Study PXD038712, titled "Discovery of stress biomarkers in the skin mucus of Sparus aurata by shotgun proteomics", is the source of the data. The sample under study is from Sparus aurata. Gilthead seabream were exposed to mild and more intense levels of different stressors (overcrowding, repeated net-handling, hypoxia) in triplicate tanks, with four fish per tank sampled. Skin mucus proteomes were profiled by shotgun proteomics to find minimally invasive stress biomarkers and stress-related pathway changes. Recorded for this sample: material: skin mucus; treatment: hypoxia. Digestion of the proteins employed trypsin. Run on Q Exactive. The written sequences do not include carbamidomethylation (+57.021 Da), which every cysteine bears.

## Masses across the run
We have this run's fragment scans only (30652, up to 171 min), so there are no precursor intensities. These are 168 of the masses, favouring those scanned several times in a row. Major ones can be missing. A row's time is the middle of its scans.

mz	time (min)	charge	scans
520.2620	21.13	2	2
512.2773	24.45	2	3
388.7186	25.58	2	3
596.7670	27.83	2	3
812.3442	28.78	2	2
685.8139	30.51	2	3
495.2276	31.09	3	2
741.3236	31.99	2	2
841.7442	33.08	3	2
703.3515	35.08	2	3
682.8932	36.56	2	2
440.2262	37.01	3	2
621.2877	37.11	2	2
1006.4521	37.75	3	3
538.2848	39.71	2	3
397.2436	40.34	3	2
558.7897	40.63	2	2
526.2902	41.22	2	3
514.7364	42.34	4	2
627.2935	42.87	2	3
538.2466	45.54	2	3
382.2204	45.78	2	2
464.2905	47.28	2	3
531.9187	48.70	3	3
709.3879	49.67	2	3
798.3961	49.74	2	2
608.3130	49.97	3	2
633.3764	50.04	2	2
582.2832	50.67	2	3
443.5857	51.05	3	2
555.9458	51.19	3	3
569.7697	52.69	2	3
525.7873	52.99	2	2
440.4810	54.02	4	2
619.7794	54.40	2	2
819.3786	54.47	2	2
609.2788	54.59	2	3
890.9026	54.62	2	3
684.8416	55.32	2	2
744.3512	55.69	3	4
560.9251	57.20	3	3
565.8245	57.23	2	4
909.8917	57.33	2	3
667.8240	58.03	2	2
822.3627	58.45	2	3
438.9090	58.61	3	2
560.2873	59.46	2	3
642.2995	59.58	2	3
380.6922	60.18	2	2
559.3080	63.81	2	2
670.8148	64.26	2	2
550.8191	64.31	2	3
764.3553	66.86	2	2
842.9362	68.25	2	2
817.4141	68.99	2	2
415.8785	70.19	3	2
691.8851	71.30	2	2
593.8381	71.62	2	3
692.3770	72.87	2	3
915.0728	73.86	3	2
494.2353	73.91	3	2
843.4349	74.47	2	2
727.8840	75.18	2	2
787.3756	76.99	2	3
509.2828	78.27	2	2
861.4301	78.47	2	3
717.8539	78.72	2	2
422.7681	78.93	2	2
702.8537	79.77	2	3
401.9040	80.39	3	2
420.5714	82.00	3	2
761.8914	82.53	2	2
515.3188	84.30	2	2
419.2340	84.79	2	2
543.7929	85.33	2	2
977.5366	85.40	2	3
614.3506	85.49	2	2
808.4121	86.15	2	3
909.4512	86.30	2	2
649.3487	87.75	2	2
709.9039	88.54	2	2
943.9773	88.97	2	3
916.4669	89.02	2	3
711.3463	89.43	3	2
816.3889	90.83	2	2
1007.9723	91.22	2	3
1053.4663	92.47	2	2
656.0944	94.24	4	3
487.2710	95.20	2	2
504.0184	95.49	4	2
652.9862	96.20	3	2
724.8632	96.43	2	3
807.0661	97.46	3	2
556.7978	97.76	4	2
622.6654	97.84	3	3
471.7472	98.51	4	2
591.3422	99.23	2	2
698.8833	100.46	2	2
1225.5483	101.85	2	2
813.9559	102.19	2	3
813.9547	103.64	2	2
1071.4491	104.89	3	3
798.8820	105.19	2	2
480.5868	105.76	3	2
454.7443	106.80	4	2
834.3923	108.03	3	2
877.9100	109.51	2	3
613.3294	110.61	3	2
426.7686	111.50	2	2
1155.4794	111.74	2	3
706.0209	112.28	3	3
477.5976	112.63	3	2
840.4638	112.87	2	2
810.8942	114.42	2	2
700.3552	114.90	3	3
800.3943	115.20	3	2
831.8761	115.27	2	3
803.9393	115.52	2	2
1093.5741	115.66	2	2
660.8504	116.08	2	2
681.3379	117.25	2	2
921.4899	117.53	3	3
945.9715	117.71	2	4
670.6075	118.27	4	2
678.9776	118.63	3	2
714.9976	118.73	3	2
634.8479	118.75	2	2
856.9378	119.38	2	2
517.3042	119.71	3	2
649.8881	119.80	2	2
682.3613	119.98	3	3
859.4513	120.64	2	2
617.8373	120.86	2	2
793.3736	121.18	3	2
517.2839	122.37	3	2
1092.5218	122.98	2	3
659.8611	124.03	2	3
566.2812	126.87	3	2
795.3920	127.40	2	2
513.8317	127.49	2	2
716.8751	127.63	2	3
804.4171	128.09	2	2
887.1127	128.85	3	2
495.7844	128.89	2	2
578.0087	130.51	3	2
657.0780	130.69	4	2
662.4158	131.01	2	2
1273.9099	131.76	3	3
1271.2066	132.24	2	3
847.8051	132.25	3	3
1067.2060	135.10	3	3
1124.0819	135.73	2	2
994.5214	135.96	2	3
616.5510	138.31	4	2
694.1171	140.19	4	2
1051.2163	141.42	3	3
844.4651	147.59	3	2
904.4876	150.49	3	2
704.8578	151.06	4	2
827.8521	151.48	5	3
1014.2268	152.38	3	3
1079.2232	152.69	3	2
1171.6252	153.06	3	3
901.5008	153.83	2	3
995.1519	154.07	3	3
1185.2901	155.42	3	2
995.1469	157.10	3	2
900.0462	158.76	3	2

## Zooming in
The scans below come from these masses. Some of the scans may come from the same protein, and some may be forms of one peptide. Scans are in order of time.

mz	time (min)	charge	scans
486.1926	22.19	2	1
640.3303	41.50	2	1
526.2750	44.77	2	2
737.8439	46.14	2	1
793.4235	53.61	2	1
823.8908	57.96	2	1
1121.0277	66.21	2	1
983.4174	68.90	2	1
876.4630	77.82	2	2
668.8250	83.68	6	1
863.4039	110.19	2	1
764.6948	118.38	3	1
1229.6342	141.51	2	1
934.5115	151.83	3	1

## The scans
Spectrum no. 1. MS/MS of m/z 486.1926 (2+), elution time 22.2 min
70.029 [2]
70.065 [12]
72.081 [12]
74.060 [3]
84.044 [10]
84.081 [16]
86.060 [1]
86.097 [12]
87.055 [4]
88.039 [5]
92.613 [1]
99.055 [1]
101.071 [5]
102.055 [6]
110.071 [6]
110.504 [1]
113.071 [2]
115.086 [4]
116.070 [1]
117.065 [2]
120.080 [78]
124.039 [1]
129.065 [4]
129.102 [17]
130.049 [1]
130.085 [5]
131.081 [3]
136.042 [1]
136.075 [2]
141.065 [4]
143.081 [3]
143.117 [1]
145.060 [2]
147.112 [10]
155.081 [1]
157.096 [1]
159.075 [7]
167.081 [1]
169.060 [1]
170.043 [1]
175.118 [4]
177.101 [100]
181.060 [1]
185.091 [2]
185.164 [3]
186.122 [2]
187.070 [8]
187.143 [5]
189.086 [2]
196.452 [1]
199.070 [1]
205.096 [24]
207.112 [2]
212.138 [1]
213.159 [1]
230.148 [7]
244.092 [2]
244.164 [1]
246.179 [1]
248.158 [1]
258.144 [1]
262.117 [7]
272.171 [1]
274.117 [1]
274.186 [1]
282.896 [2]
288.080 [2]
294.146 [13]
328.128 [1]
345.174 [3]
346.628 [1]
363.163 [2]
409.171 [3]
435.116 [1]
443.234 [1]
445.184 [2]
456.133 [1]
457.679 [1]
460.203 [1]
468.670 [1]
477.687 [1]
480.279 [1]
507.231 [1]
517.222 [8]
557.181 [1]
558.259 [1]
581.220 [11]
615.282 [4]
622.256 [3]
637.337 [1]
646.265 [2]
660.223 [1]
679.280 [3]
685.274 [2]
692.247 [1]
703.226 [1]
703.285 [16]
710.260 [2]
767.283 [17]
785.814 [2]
Annotation:
  147.112 y1 +K
  294.146 y2 +M[Oxidation]
  409.171 y3 +D
  581.220 y5 +GD
  710.260 y6 +E
  767.283 y7 +G
  457.679 y8²⁺ +F
  205.096 b2 +GF
  262.117 b3 +G
  129.102 y1-H2O
  130.085 y1-NH3
  230.148 y2-CH4SO
  345.174 y3-CH4SO
  460.203 y4-CH4SO
  517.222 y5-CH4SO
  646.265 y6-CH4SO
  692.247 y6-H2O
  346.628 y6-H2O²⁺
  703.285 y7-CH4SO
  660.223 b7-H2O
  177.101 a2
  159.075 int. GE-CO
  169.060 int. GE-H2O
  187.070 int. GE
  244.092 int. GEG
  288.080 int. GDD
  435.116 int. GDDM[Oxidation]
  84.044 immonium E-H2O
  84.081 immonium K-NH3
  88.039 immonium D
  102.055 immonium E
  120.080 immonium F
Suggested sequence: GFGEGDDM[Oxidation]K, 99%
Protein: Plastin-3 (PLS3, A0A671X3K8)

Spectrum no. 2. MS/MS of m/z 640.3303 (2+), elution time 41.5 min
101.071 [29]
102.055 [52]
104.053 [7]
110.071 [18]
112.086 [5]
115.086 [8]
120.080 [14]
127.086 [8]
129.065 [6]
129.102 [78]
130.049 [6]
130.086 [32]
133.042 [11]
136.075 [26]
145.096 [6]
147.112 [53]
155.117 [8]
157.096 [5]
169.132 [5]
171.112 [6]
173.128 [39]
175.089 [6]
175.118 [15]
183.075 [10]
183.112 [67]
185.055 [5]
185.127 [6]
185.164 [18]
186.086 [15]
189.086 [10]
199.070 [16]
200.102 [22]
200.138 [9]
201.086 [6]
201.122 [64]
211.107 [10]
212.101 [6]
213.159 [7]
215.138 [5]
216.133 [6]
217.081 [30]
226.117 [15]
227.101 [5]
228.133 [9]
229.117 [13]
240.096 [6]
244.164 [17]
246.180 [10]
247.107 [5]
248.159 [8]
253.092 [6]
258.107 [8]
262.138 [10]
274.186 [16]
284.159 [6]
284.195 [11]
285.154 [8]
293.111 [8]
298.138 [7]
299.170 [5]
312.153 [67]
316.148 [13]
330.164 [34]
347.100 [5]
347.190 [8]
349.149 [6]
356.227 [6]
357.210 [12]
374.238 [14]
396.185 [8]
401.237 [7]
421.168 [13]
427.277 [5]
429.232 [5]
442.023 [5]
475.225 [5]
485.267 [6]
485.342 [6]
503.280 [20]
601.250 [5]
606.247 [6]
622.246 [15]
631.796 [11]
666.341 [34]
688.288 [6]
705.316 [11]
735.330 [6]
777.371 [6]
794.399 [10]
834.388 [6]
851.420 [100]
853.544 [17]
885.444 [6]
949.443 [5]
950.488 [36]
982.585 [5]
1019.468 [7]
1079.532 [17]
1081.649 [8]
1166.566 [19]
Annotation:
  147.112 y1 +K
  246.180 y2 +V
  374.238 y3 +Q
  503.280 y4 +E
  666.341 y5 +Y
  794.399 y6 +Q
  851.420 y7 +G
  950.488 y8 +V
  1079.532 y9 +E
  1166.566 y10 +S
  201.122 b2 +LS
  330.164 b3 +E
  429.232 b4 +V
  777.371 b7 +GQY
  129.102 y1-H2O
  130.086 y1-NH3
  356.227 y3-H2O
  357.210 y3-NH3
  485.267 y4-H2O
  834.388 y7-NH3
  183.112 b2-H2O
  312.153 b3-H2O
  173.128 a2
  401.237 a4
  157.096 int. VG
  186.086 int. GQ
  189.086 int. SE-CO
  199.070 int. SE-H2O
  200.138 int. QV-CO
  211.107 int. EV-H2O
  217.081 int. SE
  228.133 int. QV
  229.117 int. EV
  240.096 int. EQ-H2O
  258.107 int. EQ
  285.154 int. VGQ
  293.111 int. YE
  298.138 int. SEV-H2O
  316.148 int. SEV
  349.149 int. GQY
  421.168 int. QYE
  101.071 immonium Q
  102.055 immonium E
  136.075 immonium Y
Suggested sequence: LSEVGQYEQVK, 99%
Protein: CCR4-NOT transcription complex, subunit 1 (CNOT1, A0A671VEX5)

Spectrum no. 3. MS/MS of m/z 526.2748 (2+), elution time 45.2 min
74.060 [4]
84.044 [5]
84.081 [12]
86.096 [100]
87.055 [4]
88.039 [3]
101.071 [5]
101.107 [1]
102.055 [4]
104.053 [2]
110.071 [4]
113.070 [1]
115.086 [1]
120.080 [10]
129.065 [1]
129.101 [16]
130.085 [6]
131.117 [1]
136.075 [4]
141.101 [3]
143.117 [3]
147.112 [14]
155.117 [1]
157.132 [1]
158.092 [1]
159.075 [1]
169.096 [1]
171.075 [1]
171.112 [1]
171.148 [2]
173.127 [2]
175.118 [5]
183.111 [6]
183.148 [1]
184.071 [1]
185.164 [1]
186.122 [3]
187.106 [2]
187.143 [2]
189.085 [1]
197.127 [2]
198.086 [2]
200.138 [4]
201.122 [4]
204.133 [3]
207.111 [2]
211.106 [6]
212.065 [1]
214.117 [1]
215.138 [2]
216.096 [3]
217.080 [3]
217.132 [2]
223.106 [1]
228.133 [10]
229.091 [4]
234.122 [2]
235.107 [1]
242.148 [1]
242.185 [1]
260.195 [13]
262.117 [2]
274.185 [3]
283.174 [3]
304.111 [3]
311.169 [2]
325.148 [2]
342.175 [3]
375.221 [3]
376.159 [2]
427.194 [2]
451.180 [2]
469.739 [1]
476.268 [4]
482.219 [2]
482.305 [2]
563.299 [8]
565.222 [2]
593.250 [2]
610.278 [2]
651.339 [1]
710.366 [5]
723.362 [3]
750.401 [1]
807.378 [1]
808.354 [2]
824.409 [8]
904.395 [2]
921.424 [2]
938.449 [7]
Annotation:
  147.112 y1 +K
  260.195 y2 +I
  375.221 y3 +D
  476.268 y4 +T
  563.299 y5 +S
  710.366 y6 +F
  824.409 y7 +N
  938.449 y8 +N
  228.133 b2 +IN
  342.175 b3 +N
  129.101 y1-H2O
  130.085 y1-NH3
  242.185 y2-H2O
  807.378 y7-NH3
  921.424 y8-NH3
  211.106 b2-NH3
  325.148 b3-NH3
  200.138 a2
  171.075 int. ST-H2O
  189.085 int. ST
  207.111 int. FS-CO
  217.080 int. TD
  229.091 int. NN
  234.122 int. NF-CO
  235.107 int. FS
  262.117 int. NF
  304.111 int. STD
  376.159 int. NNF
  451.180 int. FSTD
  74.060 immonium T
  84.081 immonium K-NH3
  86.096 immonium L/I
  87.055 immonium N
  88.039 immonium D
  101.107 immonium K
  120.080 immonium F
Suggested sequence: INNFSTDIK, 99%
Protein: Plastin-3 (PLS3, A0A671X3K8)

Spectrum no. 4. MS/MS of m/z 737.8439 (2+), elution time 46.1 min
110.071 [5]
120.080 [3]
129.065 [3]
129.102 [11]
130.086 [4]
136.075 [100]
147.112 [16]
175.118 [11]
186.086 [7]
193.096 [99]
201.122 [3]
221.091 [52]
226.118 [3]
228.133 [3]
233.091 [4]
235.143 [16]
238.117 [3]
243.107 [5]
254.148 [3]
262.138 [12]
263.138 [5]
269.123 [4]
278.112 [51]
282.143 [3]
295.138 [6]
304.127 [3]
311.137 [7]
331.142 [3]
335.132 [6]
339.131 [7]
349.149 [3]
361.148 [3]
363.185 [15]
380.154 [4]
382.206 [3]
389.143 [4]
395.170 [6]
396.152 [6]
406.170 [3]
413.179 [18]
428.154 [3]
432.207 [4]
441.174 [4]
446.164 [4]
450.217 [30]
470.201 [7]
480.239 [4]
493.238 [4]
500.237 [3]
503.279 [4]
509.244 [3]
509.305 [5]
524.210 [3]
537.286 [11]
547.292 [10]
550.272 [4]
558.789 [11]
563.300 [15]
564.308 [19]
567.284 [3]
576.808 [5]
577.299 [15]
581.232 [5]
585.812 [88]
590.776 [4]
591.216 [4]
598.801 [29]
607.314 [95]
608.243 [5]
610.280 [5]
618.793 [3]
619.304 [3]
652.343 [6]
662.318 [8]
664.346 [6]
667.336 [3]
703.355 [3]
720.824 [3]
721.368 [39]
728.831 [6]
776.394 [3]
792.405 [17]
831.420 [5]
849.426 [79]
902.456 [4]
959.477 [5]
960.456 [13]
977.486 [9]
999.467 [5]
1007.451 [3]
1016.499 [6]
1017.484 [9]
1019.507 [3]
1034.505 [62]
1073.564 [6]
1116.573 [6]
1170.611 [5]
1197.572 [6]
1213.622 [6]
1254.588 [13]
Annotation:
  147.112 y1 +K
  262.138 y2 +D
  363.185 y3 +T
  450.217 y4 +S
  563.300 y5 +L
  664.346 y6 +T
  721.368 y7 +G
  792.405 y8 +A
  849.426 y9 +G
  977.486 y10 +Q
  1034.505 y11 +G
  1197.572 y12 +Y
  1254.588 y13 +G
  221.091 b2 +GY
  278.112 b3 +G
  441.174 b4 +Y
  129.102 y1-H2O
  130.086 y1-NH3
  432.207 y4-H2O
  703.355 y7-H2O
  831.420 y9-H2O
  959.477 y10-H2O
  960.456 y10-NH3
  480.239 y10-H2O²⁺
  1016.499 y11-H2O
  1017.484 y11-NH3
  509.244 y11-NH3²⁺
  590.776 y12-NH3²⁺
  618.793 y13-H2O²⁺
  608.243 b6-H2O
  1007.451 b11-H2O
  193.096 a2
  413.179 a4
  728.831 precursor-H2O²⁺
  129.065 int. GA
  186.086 int. GQ
  201.122 int. LS
  243.107 int. GQG
  349.149 int. YGQ
  406.170 int. GYGQ
  136.075 immonium Y
Suggested sequence: GYGYGQGAGTLSTDK, 99%
Protein: Cysteine and glycine-rich protein 1 (CSRP1, A0A671WEY6)

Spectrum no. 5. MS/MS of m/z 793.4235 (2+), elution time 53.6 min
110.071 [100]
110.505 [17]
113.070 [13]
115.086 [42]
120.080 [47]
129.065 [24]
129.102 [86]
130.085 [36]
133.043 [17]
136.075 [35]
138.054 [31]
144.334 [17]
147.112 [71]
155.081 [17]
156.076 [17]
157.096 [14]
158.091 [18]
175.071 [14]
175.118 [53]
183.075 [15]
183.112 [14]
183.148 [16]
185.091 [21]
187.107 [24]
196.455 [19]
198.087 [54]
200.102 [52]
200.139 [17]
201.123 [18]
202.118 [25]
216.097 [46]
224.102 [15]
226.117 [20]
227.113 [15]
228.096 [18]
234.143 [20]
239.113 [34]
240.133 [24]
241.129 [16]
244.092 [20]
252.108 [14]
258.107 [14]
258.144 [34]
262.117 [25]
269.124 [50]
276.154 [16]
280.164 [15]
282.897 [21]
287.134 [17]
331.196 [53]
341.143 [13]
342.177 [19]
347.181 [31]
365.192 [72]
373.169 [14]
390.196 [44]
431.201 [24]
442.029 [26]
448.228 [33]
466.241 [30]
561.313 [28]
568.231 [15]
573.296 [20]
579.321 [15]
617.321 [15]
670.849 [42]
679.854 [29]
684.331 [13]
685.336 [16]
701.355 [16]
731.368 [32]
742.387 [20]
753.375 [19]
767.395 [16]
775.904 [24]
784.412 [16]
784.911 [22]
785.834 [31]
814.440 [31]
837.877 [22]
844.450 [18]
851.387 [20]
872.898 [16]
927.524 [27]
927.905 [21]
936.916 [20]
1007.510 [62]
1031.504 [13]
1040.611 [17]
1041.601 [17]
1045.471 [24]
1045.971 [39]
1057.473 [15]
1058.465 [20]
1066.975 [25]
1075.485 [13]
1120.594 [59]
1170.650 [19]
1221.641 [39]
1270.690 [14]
Annotation:
  147.112 y1 +K
  276.154 y2 +E
  390.196 y3 +N
  617.321 y5 +NL
  731.368 y6 +N
  844.450 y7 +I
  1007.510 y8 +Y
  1120.594 y9 +I
  1221.641 y10 +T
  679.854 y11²⁺ +H
  365.192 b3 +LNH
  466.241 b4 +T
  579.321 b5 +I
  742.387 b6 +Y
  129.102 y1-H2O
  130.085 y1-NH3
  258.144 y2-H2O
  373.169 y3-NH3
  670.849 y11-H2O²⁺
  347.181 b3-H2O
  448.228 b4-H2O
  561.313 b5-H2O
  200.139 a2
  784.412 precursor-H2O²⁺
  342.177 int. INN
  110.071 immonium H
  136.075 immonium Y
  784.911 precursor-H2O²⁺+i
Suggested sequence: LNHTIYINNLNEK, 99%
Protein: U1 small nuclear ribonucleoprotein A (SNRPA, A0A671VZQ4)

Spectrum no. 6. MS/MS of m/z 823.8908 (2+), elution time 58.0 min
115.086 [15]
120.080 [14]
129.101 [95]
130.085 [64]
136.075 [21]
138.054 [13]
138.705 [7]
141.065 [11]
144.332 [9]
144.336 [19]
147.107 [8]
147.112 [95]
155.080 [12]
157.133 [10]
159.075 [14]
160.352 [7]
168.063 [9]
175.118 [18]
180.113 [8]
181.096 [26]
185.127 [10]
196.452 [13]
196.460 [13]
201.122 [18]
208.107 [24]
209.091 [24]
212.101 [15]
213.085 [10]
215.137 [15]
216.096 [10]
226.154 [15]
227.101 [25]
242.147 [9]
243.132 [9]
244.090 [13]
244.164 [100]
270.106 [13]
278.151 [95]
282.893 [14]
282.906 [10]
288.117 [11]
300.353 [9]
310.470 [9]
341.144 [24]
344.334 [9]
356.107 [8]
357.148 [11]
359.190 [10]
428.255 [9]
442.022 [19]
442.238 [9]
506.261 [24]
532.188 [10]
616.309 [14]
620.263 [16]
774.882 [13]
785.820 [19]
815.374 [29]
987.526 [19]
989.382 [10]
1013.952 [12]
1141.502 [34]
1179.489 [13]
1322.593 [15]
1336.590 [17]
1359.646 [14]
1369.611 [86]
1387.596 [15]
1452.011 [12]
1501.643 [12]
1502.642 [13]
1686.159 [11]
Annotation:
  147.112 y1 +K
  278.151 y2 +M
  506.261 y4 +ID
  987.526 y8
  1359.646 y11 +EDQ
  159.075 b2 +GT
  288.117 b3 +E
  532.188 b5 +ED
  1141.502 b10
  1369.611 b12 +ID
  129.101 y1-H2O
  130.085 y1-NH3
  141.065 b2-H2O
  270.106 b3-H2O
  815.374 precursor-NH3²⁺
  341.144 int. DQP
Suggested sequence: GTEEDQPRIDIDMK, 99%
Protein: Plastin-3 (PLS3, A0A671X3K8)

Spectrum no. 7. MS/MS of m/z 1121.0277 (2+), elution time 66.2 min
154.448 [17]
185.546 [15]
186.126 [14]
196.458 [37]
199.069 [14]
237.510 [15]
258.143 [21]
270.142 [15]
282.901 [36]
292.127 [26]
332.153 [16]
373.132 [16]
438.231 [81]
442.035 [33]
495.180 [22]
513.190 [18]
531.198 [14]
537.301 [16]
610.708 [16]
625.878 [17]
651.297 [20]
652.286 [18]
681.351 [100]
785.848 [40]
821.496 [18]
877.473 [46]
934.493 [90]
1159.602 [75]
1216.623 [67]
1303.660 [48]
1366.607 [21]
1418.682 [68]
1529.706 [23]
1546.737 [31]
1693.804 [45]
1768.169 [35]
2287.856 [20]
Annotation:
  438.231 y3 +YQK
  537.301 y4 +V
  681.351 y6 +GS
  877.473 y8 +PV
  934.493 y9 +G
  1159.602 y11 +PQ
  1216.623 y12 +G
  1303.660 y13 +S
  1418.682 y14 +D
  1546.737 y15 +Q
  1693.804 y16 +F
  258.143 y2-NH3
  1529.706 y15-NH3
  199.069 b2-H2O
  373.132 b4-H2O
  292.127 int. YQ
Suggested sequence: ESSSRFQDSGPQGPVGSVYQK at M+1, 85% or ESSSRFQ[Deamidated]DSGPQGPVGSVYQK, 15%
Deamidation and a 13C precursor both add about 1 Da.
Protein: Drebrin-like b (DBNL, A0A671YCF7)

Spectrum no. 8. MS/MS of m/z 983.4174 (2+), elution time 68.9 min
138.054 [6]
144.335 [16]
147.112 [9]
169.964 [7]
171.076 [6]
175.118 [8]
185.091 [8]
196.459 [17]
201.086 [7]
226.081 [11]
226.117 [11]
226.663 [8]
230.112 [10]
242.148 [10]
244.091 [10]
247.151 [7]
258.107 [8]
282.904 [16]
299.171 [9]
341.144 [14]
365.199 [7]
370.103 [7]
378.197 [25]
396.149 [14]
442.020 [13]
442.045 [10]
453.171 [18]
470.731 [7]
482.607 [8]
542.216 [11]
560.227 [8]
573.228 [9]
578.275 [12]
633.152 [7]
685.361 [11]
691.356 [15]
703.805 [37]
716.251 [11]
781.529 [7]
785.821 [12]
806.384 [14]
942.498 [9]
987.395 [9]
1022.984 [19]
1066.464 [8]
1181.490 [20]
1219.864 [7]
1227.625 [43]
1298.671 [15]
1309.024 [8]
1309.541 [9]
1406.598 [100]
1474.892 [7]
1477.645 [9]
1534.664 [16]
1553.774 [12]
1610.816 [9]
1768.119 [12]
Annotation:
  147.112 y1 +K
  378.197 y4 +SSG
  578.275 y6 +AE
  691.356 y7 +L
  806.384 y8 +D
  1066.464 y10 +ME
  1181.490 y11 +D
  1309.541 y12 +Q
  1406.598 y13 +P
  703.805 y13²⁺
  1477.645 y14 +A
  1534.664 y15 +G
  244.091 b2 +EN
  560.227 b6
  226.081 b2-H2O
  542.216 b6-H2O
  201.086 int. AE
  226.117 int. PQ
  230.112 int. TGA
  341.144 int. PQD
  716.251 int. PQDMED
Suggested sequence: ENSTGAPQDMEDLAESSGK, 99%
Protein: Eukaryotic translation initiation factor 4 gamma 3 (EIF4G3, A0A671YG19)

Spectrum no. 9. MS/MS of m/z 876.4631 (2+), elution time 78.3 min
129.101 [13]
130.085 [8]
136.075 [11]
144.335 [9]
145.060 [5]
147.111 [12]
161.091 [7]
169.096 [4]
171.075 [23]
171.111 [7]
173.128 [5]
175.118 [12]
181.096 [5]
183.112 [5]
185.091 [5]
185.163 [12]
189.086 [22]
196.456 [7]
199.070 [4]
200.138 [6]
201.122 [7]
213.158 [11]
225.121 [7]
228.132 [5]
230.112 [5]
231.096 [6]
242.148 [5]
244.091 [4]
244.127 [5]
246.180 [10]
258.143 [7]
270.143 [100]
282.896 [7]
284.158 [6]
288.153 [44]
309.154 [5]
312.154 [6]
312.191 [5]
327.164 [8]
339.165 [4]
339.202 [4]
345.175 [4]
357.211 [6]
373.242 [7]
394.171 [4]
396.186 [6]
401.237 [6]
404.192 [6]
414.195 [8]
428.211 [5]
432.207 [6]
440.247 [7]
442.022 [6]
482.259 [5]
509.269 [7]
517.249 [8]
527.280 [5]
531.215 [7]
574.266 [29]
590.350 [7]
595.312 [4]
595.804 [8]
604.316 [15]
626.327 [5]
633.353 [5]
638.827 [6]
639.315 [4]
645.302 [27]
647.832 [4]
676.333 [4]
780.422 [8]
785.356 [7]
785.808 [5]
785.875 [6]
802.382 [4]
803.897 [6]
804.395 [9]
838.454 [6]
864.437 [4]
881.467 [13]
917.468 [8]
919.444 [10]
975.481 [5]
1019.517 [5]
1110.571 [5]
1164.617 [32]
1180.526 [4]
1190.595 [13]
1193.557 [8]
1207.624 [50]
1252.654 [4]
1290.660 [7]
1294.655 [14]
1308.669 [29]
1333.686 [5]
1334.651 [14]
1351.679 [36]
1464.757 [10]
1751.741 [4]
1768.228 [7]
Annotation: none
Suggested sequence: no reliable match

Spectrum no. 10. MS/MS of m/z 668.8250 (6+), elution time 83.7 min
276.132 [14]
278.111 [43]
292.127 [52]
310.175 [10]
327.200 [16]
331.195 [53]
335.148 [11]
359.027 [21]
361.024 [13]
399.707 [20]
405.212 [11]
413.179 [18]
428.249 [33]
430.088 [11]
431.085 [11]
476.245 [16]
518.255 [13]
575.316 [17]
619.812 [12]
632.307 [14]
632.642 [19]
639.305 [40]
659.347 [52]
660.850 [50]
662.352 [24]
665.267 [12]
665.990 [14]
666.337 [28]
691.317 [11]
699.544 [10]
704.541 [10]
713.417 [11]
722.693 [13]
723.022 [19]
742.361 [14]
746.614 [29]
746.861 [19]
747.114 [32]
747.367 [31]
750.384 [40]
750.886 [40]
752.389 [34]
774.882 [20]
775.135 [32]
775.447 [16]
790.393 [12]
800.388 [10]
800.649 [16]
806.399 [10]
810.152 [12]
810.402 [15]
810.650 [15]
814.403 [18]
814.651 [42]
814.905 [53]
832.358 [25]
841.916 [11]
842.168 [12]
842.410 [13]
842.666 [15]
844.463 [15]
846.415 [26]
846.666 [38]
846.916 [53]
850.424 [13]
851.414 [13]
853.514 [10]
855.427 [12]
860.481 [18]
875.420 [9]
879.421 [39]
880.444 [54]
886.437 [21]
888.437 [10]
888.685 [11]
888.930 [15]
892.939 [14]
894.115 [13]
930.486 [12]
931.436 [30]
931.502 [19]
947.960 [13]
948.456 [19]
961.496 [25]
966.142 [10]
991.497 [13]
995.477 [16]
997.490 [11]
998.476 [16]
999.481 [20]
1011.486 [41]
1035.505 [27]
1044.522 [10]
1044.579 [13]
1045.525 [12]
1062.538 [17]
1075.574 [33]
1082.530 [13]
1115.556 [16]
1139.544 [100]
Annotation:
  331.195 y3 +PSK
  666.337 y12²⁺
  750.384 y14²⁺ +PA
  814.905 y15²⁺ +E
  879.421 y16²⁺ +E
  947.960 y17²⁺ +H
  632.307 y17³⁺
  998.476 y18²⁺ +T
  665.990 y18³⁺
  722.693 y20³⁺ +GI
  851.414 y24³⁺
  894.115 y25³⁺ +K
  966.142 y27³⁺ +TD
  278.111 b3 +GYG
  639.305 y6-NH3
  806.399 y15-NH3²⁺
  665.267 b7-H2O
  632.642 y17³⁺+i
  723.022 y20³⁺+i
  750.886 y14²⁺+i
  948.456 y17²⁺+i
Suggested sequence: GYGYGQGAGTLSTDKGESLGITHEEPAPHRPTSNPNPSK, 90%
Protein: Cysteine and glycine-rich protein 1 (CSRP1, A0A671WEY6)
Probable second peptide in the scan: VVGAMQLYSVDR (2+, m/z 669.34): b4 327.200, y4 476.245, y6 752.389, y7 880.444, y8 1011.486, y10 1139.544

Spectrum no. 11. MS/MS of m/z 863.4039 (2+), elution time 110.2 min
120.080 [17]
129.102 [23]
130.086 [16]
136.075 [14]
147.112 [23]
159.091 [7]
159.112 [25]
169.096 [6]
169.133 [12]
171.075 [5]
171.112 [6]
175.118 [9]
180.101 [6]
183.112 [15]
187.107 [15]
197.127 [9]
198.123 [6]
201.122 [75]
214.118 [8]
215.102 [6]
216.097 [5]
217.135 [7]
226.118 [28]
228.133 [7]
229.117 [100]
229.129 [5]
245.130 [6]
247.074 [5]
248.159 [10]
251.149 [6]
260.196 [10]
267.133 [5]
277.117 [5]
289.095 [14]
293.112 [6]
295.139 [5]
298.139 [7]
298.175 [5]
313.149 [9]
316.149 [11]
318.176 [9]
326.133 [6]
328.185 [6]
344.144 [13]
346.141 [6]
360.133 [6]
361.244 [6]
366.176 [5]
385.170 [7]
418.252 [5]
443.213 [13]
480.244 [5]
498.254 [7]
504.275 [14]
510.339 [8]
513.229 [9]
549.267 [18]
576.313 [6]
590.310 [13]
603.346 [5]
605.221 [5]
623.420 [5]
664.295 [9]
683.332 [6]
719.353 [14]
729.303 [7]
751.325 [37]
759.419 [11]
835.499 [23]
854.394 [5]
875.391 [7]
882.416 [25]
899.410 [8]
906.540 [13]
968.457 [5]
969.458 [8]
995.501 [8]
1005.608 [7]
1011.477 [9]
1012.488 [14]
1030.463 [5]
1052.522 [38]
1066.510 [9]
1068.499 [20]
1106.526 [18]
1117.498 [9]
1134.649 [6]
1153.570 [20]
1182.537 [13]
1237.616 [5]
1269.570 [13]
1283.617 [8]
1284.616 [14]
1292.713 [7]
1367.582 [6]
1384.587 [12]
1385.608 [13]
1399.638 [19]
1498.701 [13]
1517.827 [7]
Annotation:
  147.112 y1 +K
  260.196 y2 +L
  549.267 y4 +CE
  664.295 y5 +D
  751.325 y6 +S
  1011.477 y8 +FI
  1068.499 y9 +G
  1182.537 y10 +N
  1269.570 y11 +S
  1384.587 y12 +D
  229.117 b2 +ID
  129.102 y1-H2O
  130.086 y1-NH3
  1367.582 y12-NH3
  201.122 a2
  854.394 precursor-H2O²⁺
  298.139 int. IDS-H2O
  316.149 int. IDS
  344.144 int. DID
  120.080 immonium F
Suggested sequence: IDIDSNGFISDCELK, 99%
Protein: Plastin-3 (PLS3, A0A671X3K8)
Probable second peptide in the scan: VNTTMNGHLPFAVVGSTEEVSVGNK (3+, m/z 863.10): b2 214.118, y3 318.176, y5 504.275, y6 603.346, b9 968.457, y11 1106.526, b12 1283.617

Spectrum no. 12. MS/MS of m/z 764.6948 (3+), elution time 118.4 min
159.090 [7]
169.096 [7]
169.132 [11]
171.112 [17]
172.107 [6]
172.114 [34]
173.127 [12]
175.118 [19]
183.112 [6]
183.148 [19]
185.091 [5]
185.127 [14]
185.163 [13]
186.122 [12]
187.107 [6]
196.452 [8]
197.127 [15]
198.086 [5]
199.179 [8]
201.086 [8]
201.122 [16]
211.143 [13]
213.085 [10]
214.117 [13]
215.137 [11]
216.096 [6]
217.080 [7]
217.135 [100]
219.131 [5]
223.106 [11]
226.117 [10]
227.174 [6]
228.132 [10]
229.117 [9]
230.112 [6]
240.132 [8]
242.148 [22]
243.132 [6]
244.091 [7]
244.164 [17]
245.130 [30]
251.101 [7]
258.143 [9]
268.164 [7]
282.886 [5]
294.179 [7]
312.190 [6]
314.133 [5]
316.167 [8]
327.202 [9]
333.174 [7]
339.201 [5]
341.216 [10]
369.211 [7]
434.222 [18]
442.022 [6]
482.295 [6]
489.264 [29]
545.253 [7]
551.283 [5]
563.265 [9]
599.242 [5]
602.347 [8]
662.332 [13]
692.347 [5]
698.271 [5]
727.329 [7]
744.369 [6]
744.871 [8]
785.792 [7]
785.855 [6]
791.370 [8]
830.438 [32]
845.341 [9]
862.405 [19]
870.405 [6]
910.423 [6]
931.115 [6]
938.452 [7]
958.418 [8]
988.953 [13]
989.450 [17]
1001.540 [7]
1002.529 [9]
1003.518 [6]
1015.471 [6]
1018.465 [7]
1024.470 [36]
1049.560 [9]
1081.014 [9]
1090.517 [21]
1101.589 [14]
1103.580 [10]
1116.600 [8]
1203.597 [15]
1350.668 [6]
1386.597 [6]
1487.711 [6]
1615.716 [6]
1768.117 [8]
Annotation:
  333.174 y3 +GEK
  434.222 y4 +T
  563.265 y5 +E
  662.332 y6 +V
  791.370 y7 +E
  862.405 y8 +A
  1090.517 y10 +DI
  1203.597 y11 +I
  1350.668 y12 +F
  744.369 y13²⁺ +H
  988.953 y18²⁺
  1024.470 y19²⁺ +A
  1081.014 y20²⁺ +L
  245.130 b2 +ML
  316.167 b3 +A
  258.143 y2-H2O
  545.253 y5-H2O
  1015.471 y19-H2O²⁺
  217.135 a2
  230.112 int. ASA
  744.871 y13²⁺+i
  989.450 y18²⁺+i
Suggested sequence: MLASASEDHFIDIAEVETGEK, 99%
Protein: THO complex subunit 3 (THOC3, A0A671UEL8)
Probable second peptide in the scan: TDPLTGLPMLPASSK (2+, m/z 764.41): b2 217.080, b3 314.133, y5 489.264, y6 602.347, y8 830.438, y11 1101.589

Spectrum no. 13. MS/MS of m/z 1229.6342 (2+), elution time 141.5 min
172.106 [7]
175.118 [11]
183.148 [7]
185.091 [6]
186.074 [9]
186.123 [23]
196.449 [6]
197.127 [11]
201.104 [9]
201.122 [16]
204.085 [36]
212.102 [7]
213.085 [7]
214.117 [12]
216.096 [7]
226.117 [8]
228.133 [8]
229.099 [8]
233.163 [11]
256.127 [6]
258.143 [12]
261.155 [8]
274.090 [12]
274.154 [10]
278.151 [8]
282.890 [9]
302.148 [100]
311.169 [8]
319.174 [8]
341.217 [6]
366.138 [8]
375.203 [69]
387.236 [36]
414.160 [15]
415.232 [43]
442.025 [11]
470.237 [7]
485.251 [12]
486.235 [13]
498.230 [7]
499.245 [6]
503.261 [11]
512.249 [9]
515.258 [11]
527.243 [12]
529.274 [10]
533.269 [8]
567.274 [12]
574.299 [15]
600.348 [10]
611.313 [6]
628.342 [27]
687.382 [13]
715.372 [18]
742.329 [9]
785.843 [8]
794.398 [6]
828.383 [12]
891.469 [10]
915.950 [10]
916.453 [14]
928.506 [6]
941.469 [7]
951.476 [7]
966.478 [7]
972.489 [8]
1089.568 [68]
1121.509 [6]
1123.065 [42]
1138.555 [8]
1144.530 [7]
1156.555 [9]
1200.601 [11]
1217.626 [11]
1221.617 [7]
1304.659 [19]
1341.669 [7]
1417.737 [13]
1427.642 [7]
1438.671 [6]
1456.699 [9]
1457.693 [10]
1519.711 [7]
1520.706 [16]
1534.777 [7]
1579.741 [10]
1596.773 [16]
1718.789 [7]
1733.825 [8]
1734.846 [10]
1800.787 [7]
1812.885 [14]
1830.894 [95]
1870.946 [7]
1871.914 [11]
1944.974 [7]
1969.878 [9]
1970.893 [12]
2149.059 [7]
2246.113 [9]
Annotation:
  278.151 y2 +MK
  375.203 y3 +P
  503.261 y4 +Q
  574.299 y5 +A
  687.382 y6 +L
  891.469 y8 +GF
  1089.568 y10 +PT
  1217.626 y11 +Q
  1304.659 y12 +S
  1417.737 y13 +L
  1830.894 y17
  915.950 y17²⁺
  972.489 y18²⁺ +L
  1123.065 y21²⁺ +PGF
  214.117 b2 +NV
  311.169 b3 +P
  515.258 b5 +GF
  628.342 b6 +L
  485.251 y4-H2O
  486.235 y4-NH3
  1200.601 y11-NH3
  1812.885 y17-H2O
  498.230 b5-NH3
  611.313 b6-NH3
  186.123 a2
  600.348 a6
  256.127 int. PTG
  302.148 int. PGF
  414.160 int. PSND
  415.232 int. PGFL
  527.243 int. PSNDL
  916.453 y17²⁺+i
Suggested sequence: NVPGFLPSNDLSQPTGFLAQPMK, 90%
Protein: CCR4-NOT transcription complex, subunit 1 (CNOT1, A0A671VEX5)

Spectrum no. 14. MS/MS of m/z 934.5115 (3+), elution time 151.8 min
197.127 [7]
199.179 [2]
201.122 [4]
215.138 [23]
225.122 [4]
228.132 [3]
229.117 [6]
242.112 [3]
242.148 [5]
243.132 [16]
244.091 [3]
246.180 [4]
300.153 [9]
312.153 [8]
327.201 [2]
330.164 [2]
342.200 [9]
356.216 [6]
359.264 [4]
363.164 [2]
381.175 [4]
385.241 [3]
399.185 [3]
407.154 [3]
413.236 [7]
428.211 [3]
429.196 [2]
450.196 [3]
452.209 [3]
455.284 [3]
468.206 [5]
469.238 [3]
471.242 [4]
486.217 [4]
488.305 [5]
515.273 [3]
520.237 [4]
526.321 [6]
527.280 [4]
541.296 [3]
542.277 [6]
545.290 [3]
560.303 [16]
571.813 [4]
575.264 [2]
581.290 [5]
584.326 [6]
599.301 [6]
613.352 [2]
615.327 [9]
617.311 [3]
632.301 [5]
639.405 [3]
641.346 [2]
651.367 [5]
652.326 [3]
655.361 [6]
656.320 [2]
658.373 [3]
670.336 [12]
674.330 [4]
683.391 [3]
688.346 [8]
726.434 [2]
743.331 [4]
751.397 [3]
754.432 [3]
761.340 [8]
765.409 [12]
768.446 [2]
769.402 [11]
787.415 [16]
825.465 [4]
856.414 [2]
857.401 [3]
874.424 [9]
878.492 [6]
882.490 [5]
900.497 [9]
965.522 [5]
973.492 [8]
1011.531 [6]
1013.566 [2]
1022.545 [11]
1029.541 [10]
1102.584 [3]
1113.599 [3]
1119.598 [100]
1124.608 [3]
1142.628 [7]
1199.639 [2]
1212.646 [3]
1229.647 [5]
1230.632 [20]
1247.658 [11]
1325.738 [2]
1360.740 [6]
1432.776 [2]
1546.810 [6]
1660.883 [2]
Annotation:
  246.180 y2 +VK
  359.264 y3 +L
  488.305 y4 +E
  651.367 y5 +Y
  765.409 y6 +N
  878.492 y7 +I
  965.522 y8 +S
  1022.545 y9 +G
  1119.598 y10 +P
  560.303 y10²⁺
  1247.658 y11 +Q
  1360.740 y12 +I
  1546.810 y14 +DA
  243.132 b2 +EI
  330.164 b3 +S
  617.311 b6 +SSL
  688.346 b7 +A
  787.415 b8 +V
  900.497 b9 +L
  1029.541 b10 +E
  1142.628 b11 +L
  1229.647 y11-H2O
  1230.632 y11-NH3
  615.327 y11-H2O²⁺
  225.122 b2-H2O
  312.153 b3-H2O
  399.185 b4-H2O
  486.217 b5-H2O
  599.301 b6-H2O
  670.336 b7-H2O
  769.402 b8-H2O
  882.490 b9-H2O
  1011.531 b10-H2O
  1124.608 b11-H2O
  215.138 a2
  201.122 int. IS
  228.132 int. IN
  229.117 int. ID
  242.112 int. PGS
  242.148 int. IQ
  300.153 int. IDA
  342.200 int. VLE
  356.216 int. LEL
  407.154 int. NYE
  413.236 int. AVLE
  428.211 int. DAIQ
  455.284 int. VLEL
  469.238 int. PGSIN
  471.242 int. ELID
  520.237 int. INYE
  632.301 int. PGSINY
Suggested sequence: EISSSLAVLELIDAIQPGSINYELVK, 99%
Protein: Plastin-3 (PLS3, A0A671X3K8)

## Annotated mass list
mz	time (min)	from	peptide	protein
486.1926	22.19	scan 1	GFGEGDDM[Oxidation]K	PLS3
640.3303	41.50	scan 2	LSEVGQYEQVK	CNOT1
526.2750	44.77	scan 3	INNFSTDIK	PLS3
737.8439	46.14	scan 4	GYGYGQGAGTLSTDK	CSRP1
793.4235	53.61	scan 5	LNHTIYINNLNEK	SNRPA
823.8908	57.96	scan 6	GTEEDQPRIDIDMK	PLS3
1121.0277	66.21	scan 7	ESSSRFQDSGPQGPVGSVYQK at M+1	DBNL
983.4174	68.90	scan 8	ENSTGAPQDMEDLAESSGK	EIF4G3
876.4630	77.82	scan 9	unknown	-
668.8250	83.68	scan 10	GYGYGQGAGTLSTDKGESLGITHEEPAPHRPTSNPNPSK	CSRP1
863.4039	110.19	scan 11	IDIDSNGFISDCELK	PLS3
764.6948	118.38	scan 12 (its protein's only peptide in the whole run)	MLASASEDHFIDIAEVETGEK	THOC3 (rests on one peptide)
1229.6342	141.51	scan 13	NVPGFLPSNDLSQPTGFLAQPMK	CNOT1
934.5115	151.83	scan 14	EISSSLAVLELIDAIQPGSINYELVK	PLS3

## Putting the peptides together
- Scans 1, 3, 6, 11 and 14: 5 peptides of Plastin-3 (PLS3, A0A671X3K8). These scans cover residues 24-38, 285-293, 309-331 and 544-569 of its 627 residues.
- Scans 2 and 13: 2 peptides of CCR4-NOT transcription complex, subunit 1 (CNOT1, A0A671VEX5). These scans cover residues 460-470 and 1544-1566 of its 2349 residues.
- Scans 4 and 10: 2 peptides of Cysteine and glycine-rich protein 1 (CSRP1, A0A671WEY6). These scans cover residues 69-107 of its 193 residues.